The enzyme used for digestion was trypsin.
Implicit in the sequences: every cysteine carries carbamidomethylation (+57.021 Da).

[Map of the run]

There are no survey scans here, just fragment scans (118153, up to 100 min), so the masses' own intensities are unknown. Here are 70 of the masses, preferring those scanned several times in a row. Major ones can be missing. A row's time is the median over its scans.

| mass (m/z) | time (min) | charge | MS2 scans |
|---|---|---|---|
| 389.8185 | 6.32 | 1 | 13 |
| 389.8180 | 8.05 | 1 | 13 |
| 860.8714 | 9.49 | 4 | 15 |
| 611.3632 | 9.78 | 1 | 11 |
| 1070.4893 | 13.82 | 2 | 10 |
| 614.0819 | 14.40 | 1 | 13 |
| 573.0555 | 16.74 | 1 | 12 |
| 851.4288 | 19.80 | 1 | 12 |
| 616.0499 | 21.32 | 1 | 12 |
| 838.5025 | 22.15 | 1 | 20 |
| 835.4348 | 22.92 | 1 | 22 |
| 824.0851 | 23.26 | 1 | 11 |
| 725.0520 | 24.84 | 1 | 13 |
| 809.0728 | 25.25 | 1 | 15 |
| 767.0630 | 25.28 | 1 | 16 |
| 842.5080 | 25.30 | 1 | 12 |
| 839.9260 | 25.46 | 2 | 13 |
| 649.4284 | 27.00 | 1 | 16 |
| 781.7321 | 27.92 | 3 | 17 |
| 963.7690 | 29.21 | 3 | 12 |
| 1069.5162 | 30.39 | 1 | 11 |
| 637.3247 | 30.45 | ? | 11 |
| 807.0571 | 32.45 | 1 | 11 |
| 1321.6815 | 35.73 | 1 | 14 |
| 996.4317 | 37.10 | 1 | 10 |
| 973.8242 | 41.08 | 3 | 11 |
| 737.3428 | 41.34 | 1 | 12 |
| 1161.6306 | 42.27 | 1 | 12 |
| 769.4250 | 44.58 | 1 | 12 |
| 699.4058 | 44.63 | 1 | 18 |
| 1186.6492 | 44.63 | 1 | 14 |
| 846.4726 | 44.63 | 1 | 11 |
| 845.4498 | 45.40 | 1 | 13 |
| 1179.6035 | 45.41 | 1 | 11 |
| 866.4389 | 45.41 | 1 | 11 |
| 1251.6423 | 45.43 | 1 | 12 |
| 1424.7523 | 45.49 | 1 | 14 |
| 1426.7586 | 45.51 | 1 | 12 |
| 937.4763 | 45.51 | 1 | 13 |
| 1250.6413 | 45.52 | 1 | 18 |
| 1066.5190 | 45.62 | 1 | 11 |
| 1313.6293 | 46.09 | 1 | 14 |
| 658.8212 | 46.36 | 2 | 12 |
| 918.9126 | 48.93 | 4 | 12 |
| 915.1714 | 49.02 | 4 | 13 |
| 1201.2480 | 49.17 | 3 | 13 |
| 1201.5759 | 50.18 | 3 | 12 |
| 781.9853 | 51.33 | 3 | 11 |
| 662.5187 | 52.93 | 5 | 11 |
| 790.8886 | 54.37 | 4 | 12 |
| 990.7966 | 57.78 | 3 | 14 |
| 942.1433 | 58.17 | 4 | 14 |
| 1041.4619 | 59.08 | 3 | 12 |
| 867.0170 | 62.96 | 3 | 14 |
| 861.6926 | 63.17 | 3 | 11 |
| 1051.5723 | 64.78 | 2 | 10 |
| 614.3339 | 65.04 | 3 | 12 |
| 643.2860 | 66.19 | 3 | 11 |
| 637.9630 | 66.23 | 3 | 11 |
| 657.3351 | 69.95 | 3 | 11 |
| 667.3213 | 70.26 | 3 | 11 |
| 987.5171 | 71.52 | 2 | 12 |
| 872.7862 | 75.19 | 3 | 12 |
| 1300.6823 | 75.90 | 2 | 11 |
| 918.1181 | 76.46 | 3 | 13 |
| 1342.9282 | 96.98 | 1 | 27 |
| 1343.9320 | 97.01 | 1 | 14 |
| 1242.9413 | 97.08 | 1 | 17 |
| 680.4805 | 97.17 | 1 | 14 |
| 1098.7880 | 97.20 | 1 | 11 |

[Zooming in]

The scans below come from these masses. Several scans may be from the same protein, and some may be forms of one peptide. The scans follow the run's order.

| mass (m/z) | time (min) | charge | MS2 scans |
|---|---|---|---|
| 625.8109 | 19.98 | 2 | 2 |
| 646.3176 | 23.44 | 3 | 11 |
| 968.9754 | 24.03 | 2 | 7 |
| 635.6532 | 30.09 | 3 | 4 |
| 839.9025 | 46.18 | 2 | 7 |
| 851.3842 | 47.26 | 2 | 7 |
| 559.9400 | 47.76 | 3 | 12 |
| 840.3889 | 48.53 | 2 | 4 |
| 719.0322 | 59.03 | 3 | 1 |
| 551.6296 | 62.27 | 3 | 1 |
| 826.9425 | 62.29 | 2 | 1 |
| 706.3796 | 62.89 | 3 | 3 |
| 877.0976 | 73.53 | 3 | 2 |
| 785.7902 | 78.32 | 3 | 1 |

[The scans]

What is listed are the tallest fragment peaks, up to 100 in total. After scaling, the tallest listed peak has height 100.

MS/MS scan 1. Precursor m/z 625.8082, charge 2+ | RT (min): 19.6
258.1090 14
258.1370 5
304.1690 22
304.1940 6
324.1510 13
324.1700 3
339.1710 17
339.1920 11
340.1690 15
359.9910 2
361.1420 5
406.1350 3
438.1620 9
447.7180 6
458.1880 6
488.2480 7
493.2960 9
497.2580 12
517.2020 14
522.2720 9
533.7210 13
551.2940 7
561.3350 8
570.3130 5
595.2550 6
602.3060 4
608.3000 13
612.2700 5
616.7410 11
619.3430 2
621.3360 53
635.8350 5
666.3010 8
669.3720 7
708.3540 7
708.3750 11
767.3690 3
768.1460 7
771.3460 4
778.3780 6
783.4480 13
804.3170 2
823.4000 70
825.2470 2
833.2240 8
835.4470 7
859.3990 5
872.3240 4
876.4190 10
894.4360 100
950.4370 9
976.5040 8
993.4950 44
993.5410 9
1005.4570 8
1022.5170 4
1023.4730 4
Peak annotations: 894.4360: y8+, 823.4000: y7+, 621.3360: y5+, 993.4950: y9+, 339.1710: b3-H2O+, 258.1090: b2+, 497.2580: y9++, 708.3750: y6+, 876.4190: y8-H2O+, 488.2480: y9-H2O++, 447.7180: y8++, 612.2700: b6-H2O+
Possible identities: {"EQVAN(+0.98)SAFVER": "99%"}

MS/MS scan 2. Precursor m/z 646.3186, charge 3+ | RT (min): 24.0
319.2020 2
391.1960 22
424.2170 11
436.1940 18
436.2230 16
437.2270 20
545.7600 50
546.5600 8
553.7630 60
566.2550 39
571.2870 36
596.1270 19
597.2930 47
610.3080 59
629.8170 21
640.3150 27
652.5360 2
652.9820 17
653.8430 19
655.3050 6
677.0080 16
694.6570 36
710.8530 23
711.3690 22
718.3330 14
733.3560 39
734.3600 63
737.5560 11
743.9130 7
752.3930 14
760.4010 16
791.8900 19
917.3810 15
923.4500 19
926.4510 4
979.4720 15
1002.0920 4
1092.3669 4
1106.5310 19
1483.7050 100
Peak annotations: 1483.7050: y12+, 553.7630: y9++, 610.3080: y10++, 733.3560: y12-H2O++, 640.3150: p-H2O+++, 391.1960: internal QVY, 1106.5310: y9+, 791.8900: y13++, 436.2230: b4-H2O+, 718.3330: b6+, 926.4510: b8-H2O+
Possible identities: {"EPQVYTLP(+15.99)PSREEM(+15.99)TK": "20%", "EPQVYTLPP(+15.99)SREEM(+15.99)TK": "15%", "none of these": "65%"}

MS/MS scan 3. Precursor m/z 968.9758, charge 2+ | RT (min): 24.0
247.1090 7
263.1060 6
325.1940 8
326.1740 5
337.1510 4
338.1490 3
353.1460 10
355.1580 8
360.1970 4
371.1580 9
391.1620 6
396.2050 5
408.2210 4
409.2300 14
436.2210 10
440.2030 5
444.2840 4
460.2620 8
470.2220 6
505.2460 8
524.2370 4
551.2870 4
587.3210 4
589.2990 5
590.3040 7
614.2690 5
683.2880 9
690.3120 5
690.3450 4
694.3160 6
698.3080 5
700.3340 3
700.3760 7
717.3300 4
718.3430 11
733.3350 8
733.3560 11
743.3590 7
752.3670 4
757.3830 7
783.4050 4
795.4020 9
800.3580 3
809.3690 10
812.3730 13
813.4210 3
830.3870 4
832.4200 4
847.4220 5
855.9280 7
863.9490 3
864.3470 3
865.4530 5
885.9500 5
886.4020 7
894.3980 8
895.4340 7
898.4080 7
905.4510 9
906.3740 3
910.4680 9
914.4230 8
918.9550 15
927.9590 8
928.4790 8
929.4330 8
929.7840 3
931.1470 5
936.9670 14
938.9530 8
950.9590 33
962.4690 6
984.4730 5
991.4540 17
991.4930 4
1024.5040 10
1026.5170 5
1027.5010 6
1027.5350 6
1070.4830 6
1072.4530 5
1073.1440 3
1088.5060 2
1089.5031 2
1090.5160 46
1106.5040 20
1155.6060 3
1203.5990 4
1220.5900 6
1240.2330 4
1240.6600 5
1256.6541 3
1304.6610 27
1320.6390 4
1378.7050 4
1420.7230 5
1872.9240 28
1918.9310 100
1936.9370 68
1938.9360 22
Peak annotations: 1936.9370: p+, 1090.5160: y9+, 1304.6610: y11+, 936.9670: p-CH4SO++, 1024.5040: b9-NH3+, 809.3690: y6+, 353.1460: b3-H2O+, 371.1580: b3+, 895.4340: y15-H2O++, 470.2220: b4+, 847.4220: b7+, 1026.5170: y9-CH4SO+, 830.3870: b7-NH3+, 1203.5990: y10+, 524.2370: y4+
Possible identities: {"EP(+15.99)QVYTLPPSREEM(+15.99)TK": "15%", "EPQVYTLPP(+15.99)SREEM(+15.99)TK": "15%", "none of these": "70%"}

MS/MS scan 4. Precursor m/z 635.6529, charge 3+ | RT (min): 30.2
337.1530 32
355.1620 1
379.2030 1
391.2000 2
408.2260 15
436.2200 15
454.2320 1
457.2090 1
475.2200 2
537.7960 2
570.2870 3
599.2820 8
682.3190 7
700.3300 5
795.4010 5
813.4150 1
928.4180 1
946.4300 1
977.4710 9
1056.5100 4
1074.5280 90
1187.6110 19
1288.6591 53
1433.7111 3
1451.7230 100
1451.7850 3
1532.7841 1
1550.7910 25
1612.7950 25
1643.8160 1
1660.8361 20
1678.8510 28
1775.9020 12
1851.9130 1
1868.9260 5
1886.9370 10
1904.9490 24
Peak annotations: 1451.7230: y12+, 1074.5280: y9+, 1288.6591: y11+, 337.1530: b3-H2O+, 1678.8510: y14+, 1550.7910: y13+, 1904.9490: p+, 1660.8361: y14-H2O+, 1187.6110: y10+, 436.2200: b4-H2O+, 1775.9020: y15+, 977.4710: y8+, 599.2820: b5-H2O+, 700.3300: b6-H2O+, 1056.5100: y9-H2O+, 1433.7111: y12-H2O+, 391.2000: internal QVY, 813.4150: b7-H2O+, 379.2030: y3+, 1532.7841: y13-H2O+, 454.2320: b4+, 355.1620: b3+
Possible identities: {"EPQVYTLPPSREEMTK": "99%"}

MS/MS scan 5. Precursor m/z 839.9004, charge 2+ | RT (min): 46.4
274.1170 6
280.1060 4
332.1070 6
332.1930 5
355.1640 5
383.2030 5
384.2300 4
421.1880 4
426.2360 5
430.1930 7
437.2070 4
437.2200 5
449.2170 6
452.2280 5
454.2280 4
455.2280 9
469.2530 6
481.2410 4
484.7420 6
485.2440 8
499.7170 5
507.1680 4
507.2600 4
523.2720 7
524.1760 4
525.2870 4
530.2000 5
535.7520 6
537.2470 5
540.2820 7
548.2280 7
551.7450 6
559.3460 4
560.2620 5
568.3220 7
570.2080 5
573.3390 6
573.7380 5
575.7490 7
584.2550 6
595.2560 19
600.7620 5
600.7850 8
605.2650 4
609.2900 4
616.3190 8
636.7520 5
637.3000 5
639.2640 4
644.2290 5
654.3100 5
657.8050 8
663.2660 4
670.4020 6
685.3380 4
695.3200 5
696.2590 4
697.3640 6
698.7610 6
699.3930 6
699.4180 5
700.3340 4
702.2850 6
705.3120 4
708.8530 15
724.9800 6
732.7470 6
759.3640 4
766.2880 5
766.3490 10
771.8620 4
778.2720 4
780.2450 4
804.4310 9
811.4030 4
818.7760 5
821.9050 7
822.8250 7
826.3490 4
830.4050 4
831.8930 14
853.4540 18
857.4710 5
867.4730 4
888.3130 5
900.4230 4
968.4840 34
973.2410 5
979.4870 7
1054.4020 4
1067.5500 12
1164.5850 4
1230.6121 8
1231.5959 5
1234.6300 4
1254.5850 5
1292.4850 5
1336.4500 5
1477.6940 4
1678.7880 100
Peak annotations: 1678.7880: p+, 968.4840: y9+, 853.4540: y8+, 708.8530: y12++, 1067.5500: y10+, 1230.6121: y11+, 568.3220: y5+, 469.2530: y4+, 697.3640: y6+, 449.2170: internal WYV, 484.7420: y9++, 332.1930: y3+, 452.2280: y4-NH3+, 826.3490: b6+, 421.1880: a3+, 700.3340: y12-NH3++
Possible identities: {"FN(+0.98)WYVDGVEVHNAK": "85%", "FNWYVDGVEVHNAK via the M+1 peak": "15%"}

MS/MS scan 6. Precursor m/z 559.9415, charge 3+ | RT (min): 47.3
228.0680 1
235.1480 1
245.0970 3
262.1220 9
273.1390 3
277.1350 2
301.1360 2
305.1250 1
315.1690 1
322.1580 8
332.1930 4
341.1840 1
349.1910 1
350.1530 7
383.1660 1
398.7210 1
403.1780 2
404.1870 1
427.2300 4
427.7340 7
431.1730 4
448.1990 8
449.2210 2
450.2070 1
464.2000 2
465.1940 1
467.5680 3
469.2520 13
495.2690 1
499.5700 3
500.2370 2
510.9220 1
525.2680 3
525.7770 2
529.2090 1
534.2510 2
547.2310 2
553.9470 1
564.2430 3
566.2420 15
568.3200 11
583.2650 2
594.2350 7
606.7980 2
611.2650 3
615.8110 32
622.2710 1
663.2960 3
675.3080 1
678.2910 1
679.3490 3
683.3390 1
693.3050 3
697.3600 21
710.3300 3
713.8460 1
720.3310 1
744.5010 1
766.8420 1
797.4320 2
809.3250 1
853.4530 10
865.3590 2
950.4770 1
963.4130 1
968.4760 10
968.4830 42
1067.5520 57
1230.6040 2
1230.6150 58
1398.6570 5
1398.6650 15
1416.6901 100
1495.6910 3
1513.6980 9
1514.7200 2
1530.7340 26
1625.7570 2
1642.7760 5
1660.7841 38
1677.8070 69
Against scan 5, this peptide measures about 0.98 Da lighter. Shared peaks include that scan's y3+, y4+, y5+, y6+, y8+, y9+, y10+ and y11+.
Peak annotations: 1416.6901: y12+, 1677.8070: p+, 1230.6150: y11+, 1067.5520: y10+, 968.4830: y9+, 615.8110: y11++, 1530.7340: y13+, 697.3600: y6+, 469.2520: y4+, 568.3200: y5+, 853.4530: y8+, 262.1220: b2+, 1513.6980: b13-H2O+, 448.1990: b3+, 322.1580: internal WY-CO, 594.2350: b4-NH3+, 350.1530: internal WY, 431.1730: b3-NH3+, 427.2300: y8++, 332.1930: y3+, 679.3490: y6-H2O+, 693.3050: b5-NH3+, 525.2680: y10-H2O++, 611.2650: b4+, 710.3300: b5+, 564.2430: internal WYVD, 449.2210: internal WYV, 865.3590: b7-NH3+, 606.7980: y11-H2O++, 583.2650: a4+, 950.4770: y9-H2O+, 398.7210: y7++, 315.1690: y3-NH3+
Possible identities: {"FNWYVDGVEVHNAK": "99%"}

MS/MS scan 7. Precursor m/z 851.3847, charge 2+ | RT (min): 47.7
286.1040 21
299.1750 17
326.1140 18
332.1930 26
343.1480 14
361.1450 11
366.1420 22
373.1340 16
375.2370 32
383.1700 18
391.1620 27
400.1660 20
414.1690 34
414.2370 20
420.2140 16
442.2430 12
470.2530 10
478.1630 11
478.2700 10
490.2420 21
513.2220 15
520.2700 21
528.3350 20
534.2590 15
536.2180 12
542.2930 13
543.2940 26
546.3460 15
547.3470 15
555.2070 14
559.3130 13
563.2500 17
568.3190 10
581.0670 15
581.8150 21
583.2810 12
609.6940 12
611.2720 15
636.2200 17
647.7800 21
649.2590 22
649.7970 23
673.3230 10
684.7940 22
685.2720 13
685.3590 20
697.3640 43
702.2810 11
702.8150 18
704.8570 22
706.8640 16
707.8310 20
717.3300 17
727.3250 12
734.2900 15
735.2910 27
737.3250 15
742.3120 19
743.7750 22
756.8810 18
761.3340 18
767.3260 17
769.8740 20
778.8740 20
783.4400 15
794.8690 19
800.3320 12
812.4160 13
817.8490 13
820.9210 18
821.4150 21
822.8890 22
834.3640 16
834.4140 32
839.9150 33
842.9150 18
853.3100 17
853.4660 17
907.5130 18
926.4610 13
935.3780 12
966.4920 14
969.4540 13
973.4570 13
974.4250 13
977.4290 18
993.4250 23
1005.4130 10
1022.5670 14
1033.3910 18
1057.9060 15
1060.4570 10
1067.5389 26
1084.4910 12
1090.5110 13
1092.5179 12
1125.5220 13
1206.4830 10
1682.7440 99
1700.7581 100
Peak annotations: 697.3640: y6+, 332.1930: y3+, 853.4660: y8+, 611.2720: b4+, 734.2900: b12-NH3++, 974.4250: y9-H2O+, 568.3190: y5+, 1005.4130: b8+
Possible identities: {"FNWYVDGVEVHNAK, carrying an aluminium ion in place of three protons (+23.958 Da) at an undetermined site": "40%", "none of these": "60%"}

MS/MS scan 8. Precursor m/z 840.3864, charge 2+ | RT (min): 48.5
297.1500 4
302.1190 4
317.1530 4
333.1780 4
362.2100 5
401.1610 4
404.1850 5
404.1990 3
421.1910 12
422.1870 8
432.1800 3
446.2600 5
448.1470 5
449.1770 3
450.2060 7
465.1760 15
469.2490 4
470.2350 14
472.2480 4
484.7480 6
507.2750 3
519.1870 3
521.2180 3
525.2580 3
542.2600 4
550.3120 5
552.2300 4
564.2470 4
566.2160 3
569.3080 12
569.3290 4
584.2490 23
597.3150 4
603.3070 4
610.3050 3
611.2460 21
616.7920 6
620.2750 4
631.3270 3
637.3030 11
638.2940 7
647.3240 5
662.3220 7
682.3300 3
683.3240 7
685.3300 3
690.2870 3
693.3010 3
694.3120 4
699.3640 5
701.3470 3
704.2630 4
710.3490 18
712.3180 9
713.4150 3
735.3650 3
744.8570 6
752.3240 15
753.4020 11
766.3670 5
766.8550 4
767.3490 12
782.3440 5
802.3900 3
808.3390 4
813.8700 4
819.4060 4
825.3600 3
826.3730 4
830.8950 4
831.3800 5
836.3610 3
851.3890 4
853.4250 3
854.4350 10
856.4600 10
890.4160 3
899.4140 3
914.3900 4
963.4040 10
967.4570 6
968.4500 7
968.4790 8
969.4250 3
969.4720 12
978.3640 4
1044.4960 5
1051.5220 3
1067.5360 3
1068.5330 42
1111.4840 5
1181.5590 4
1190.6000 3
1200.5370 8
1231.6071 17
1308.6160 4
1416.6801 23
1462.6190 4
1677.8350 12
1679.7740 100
Against scan 5, this peptide measures about 0.97 Da heavier. Shifted by that mass: scan 5's y4+ to 470.2350, y5+ to 569.3080, y8+ to 854.4350, y9+ to 969.4720, y10+ to 1068.5330.
Peak annotations: 1679.7740: p+, 1068.5330: y10+, 1231.6071: y11+, 465.1760: internal N(+0.98)WY, 470.2350: y4+, 767.3490: b13++, 421.1910: a3+, 969.4720: y9+, 569.3080: y5+, 854.4350: y8+, 831.3800: p-H2O++, 1111.4840: b9+, 564.2470: internal N(+0.98)WYV, 333.1780: y3+, 766.8550: y13++, 808.3390: b6-H2O+, 1462.6190: b12+, 449.1770: b3+, 693.3010: b5-H2O+, 1051.5220: y10-NH3+
Possible identities: {"FN(+0.98)WYVDGVEVHN(+0.98)AK": "95%"}

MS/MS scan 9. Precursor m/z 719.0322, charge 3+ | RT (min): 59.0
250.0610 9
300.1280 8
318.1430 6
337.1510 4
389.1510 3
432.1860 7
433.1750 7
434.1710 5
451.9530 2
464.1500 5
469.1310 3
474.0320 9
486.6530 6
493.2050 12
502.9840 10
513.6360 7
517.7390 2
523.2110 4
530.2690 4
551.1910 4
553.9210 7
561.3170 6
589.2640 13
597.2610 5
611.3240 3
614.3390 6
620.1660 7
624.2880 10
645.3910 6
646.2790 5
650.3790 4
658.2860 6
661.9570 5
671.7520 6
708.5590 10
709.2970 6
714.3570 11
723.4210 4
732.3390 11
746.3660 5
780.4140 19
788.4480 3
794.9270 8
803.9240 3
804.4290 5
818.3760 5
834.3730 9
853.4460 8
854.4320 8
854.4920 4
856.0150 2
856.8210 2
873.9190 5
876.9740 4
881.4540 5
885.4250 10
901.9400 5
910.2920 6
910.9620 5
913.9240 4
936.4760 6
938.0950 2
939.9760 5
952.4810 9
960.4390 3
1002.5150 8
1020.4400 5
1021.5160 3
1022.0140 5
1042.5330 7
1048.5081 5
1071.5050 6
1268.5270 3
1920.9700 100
Peak annotations: 1920.9700: y17+, 732.3390: b13-H2O++, 952.4810: y17-NH3++, 853.4460: y15++, 1042.5330: y18++, 432.1860: b4-H2O+, 433.1750: b4-NH3+, 318.1430: b3-H2O+, 561.3170: y5+, 901.9400: y16-NH3++, 597.2610: b5+, 788.4480: y7+
Possible identities: {"AYTNFDAERDALNIETAIK": "70%", "none of these": "30%"}

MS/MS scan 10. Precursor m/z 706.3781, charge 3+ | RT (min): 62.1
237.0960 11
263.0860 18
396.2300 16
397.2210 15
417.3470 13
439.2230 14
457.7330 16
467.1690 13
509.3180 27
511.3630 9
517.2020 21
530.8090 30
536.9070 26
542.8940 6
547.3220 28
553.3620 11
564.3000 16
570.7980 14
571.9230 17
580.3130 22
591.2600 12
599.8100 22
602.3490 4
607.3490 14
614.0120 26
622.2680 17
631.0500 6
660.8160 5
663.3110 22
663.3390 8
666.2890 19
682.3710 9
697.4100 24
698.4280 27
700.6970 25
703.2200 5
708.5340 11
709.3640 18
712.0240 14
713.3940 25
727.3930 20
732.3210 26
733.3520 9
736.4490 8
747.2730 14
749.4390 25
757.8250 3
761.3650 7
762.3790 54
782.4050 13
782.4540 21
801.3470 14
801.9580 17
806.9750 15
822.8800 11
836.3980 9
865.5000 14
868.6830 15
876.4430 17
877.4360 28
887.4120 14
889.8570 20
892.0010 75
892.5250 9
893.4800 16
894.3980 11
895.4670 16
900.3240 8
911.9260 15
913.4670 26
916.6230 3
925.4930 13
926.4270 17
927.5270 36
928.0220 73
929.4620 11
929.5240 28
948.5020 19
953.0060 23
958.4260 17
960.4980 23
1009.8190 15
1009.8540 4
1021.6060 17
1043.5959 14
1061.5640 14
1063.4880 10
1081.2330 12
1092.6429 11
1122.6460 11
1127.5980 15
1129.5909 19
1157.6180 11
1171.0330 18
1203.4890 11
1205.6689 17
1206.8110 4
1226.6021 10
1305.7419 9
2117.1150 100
Peak annotations: nothing assigned
Possible identities: unassigned

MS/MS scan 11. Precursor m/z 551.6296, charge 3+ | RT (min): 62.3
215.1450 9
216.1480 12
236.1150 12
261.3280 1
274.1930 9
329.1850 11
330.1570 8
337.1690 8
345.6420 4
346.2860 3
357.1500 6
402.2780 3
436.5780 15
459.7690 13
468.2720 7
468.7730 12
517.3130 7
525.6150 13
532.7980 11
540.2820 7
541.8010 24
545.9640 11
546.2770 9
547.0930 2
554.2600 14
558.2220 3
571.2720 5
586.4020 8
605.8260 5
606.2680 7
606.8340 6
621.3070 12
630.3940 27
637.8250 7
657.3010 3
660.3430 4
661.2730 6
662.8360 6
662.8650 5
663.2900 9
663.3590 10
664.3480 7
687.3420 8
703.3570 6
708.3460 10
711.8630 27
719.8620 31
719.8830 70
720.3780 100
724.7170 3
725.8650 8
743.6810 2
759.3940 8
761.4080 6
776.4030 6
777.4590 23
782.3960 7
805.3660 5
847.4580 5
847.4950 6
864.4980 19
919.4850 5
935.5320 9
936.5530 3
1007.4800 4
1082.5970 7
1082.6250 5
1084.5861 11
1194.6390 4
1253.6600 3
Peak annotations: 720.3780: y12++ M+1, 719.8830: y12++, 630.3940: y5+, 541.8010: y9++, 777.4590: y6+, 864.4980: y7+, 554.2600: b5-NH3+, 545.9640: p-NH3+++, 329.1850: b3+, 532.7980: y9-H2O++, 935.5320: y8+, 517.3130: y4+, 1082.5970: y9+, 468.2720: y8++, 776.4030: y13++, 357.1500: internal NNQ, 847.4580: y7-NH3+, 605.8260: y10++, 662.8650: y11++, 402.2780: y3+
Possible identities: {"TLNNQFASFIDKVR": "99%"}

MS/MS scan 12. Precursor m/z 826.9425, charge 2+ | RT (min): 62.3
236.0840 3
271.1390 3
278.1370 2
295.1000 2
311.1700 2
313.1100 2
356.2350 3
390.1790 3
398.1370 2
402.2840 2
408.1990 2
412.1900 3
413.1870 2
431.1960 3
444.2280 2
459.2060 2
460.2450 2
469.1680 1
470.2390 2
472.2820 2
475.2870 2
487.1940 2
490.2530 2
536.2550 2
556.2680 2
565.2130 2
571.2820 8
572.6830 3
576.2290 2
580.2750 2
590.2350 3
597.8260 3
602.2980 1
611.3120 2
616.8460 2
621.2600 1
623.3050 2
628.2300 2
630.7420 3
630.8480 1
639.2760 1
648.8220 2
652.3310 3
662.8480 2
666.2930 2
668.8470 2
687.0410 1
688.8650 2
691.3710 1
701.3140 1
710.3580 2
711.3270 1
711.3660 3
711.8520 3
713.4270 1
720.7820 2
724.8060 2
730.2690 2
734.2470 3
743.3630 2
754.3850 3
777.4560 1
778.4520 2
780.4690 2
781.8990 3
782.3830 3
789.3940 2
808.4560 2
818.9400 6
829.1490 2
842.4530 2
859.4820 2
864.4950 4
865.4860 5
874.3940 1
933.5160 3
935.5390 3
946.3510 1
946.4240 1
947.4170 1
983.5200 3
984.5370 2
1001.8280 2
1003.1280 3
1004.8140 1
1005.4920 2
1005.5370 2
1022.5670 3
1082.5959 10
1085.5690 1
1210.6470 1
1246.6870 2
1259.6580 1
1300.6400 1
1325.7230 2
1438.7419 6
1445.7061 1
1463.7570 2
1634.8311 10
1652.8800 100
The same neutral mass as scan 11, at another charge and at about the same time. Recurring here: scan 11's y3+, y6+, y7+, y8+ and y9+.
Peak annotations: 1652.8800: p+, 1082.5959: y9+, 571.2820: b5+, 1438.7419: y12+, 864.4950: y7+, 935.5390: y8+, 711.3660: y12-NH3++, 662.8480: y11++, 1005.4920: b9-H2O+, 402.2840: y3+, 789.3940: b7+, 311.1700: b3-H2O+, 777.4560: y6+, 1210.6470: y10+, 701.3140: b6-NH3+
Possible identities: {"TLNNQFASFIDKVR": "90%"}

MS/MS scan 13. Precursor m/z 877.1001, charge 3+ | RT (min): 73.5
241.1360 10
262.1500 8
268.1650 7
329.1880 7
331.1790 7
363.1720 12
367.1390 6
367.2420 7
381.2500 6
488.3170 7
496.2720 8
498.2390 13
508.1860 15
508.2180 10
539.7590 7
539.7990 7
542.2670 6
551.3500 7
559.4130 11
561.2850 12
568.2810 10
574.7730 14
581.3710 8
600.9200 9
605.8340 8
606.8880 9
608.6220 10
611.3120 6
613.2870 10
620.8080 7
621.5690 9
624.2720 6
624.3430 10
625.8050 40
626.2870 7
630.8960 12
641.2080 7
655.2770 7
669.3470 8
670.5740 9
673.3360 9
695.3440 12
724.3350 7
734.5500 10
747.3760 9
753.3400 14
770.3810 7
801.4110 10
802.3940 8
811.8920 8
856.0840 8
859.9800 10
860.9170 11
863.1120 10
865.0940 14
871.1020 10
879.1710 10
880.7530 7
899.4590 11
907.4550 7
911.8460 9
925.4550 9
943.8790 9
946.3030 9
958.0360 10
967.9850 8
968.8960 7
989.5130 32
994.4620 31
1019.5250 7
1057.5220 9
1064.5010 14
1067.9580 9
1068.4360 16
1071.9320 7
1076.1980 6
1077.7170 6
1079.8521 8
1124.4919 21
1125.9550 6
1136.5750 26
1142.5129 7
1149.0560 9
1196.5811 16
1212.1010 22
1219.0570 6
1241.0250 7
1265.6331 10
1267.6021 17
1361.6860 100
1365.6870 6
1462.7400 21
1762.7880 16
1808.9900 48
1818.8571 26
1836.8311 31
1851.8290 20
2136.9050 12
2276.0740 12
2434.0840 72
Peak annotations: 1361.6860: y12+, 625.8050: b12-NH3++, 989.5130: y9+, 994.4620: b9+, 1136.5750: y10+, 1462.7400: y13+, 1267.6021: b12+, 753.3400: b7+, 574.7730: b11-H2O++, 871.1020: p-NH3+++, 811.8920: b15-NH3++, 262.1500: y2+, 1219.0570: b23-NH3++, 367.1390: b4+
Possible identities: {"GHN(+0.98)GWVTQIATTPQFPDMILSASR via the M+1 peak": "65%", "none of these": "35%"}

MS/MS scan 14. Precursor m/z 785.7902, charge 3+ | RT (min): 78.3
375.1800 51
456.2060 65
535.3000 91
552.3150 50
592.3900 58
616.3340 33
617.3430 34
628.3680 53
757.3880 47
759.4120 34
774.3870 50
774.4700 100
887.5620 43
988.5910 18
Peak annotations: 774.4700: y7+, 774.3870: b9+, 887.5620: y8+, 616.3340: b7+, 988.5910: y9+
Possible identities: {"ALSGTSVASPVVAGAVTLLVSTVQK": "60%", "none of these": "40%"}

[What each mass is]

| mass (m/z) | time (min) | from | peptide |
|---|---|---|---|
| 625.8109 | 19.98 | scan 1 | EQVAN(+0.98)SAFVER |
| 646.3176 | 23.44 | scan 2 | EPQVYTLP(+15.99)PSREEM(+15.99)TK (only a guess) |
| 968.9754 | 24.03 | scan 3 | EP(+15.99)QVYTLPPSREEM(+15.99)TK (only a guess) |
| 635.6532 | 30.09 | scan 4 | EPQVYTLPPSREEMTK |
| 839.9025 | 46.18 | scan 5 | FN(+0.98)WYVDGVEVHNAK |
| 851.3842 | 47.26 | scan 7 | FNWYVDGVEVHNAK and an aluminium ion in place of three protons (+23.958 Da), position not fixed by the fragments (only a guess) |
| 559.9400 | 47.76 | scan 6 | FNWYVDGVEVHNAK |
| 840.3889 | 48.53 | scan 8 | FN(+0.98)WYVDGVEVHN(+0.98)AK |
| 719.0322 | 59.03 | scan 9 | AYTNFDAERDALNIETAIK (uncertain) |
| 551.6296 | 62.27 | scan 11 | TLNNQFASFIDKVR |
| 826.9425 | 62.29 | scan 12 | TLNNQFASFIDKVR |
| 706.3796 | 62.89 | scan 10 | unknown |
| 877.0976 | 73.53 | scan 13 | GHN(+0.98)GWVTQIATTPQFPDMILSASR via the M+1 peak (uncertain) |
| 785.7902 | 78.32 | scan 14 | ALSGTSVASPVVAGAVTLLVSTVQK (uncertain) |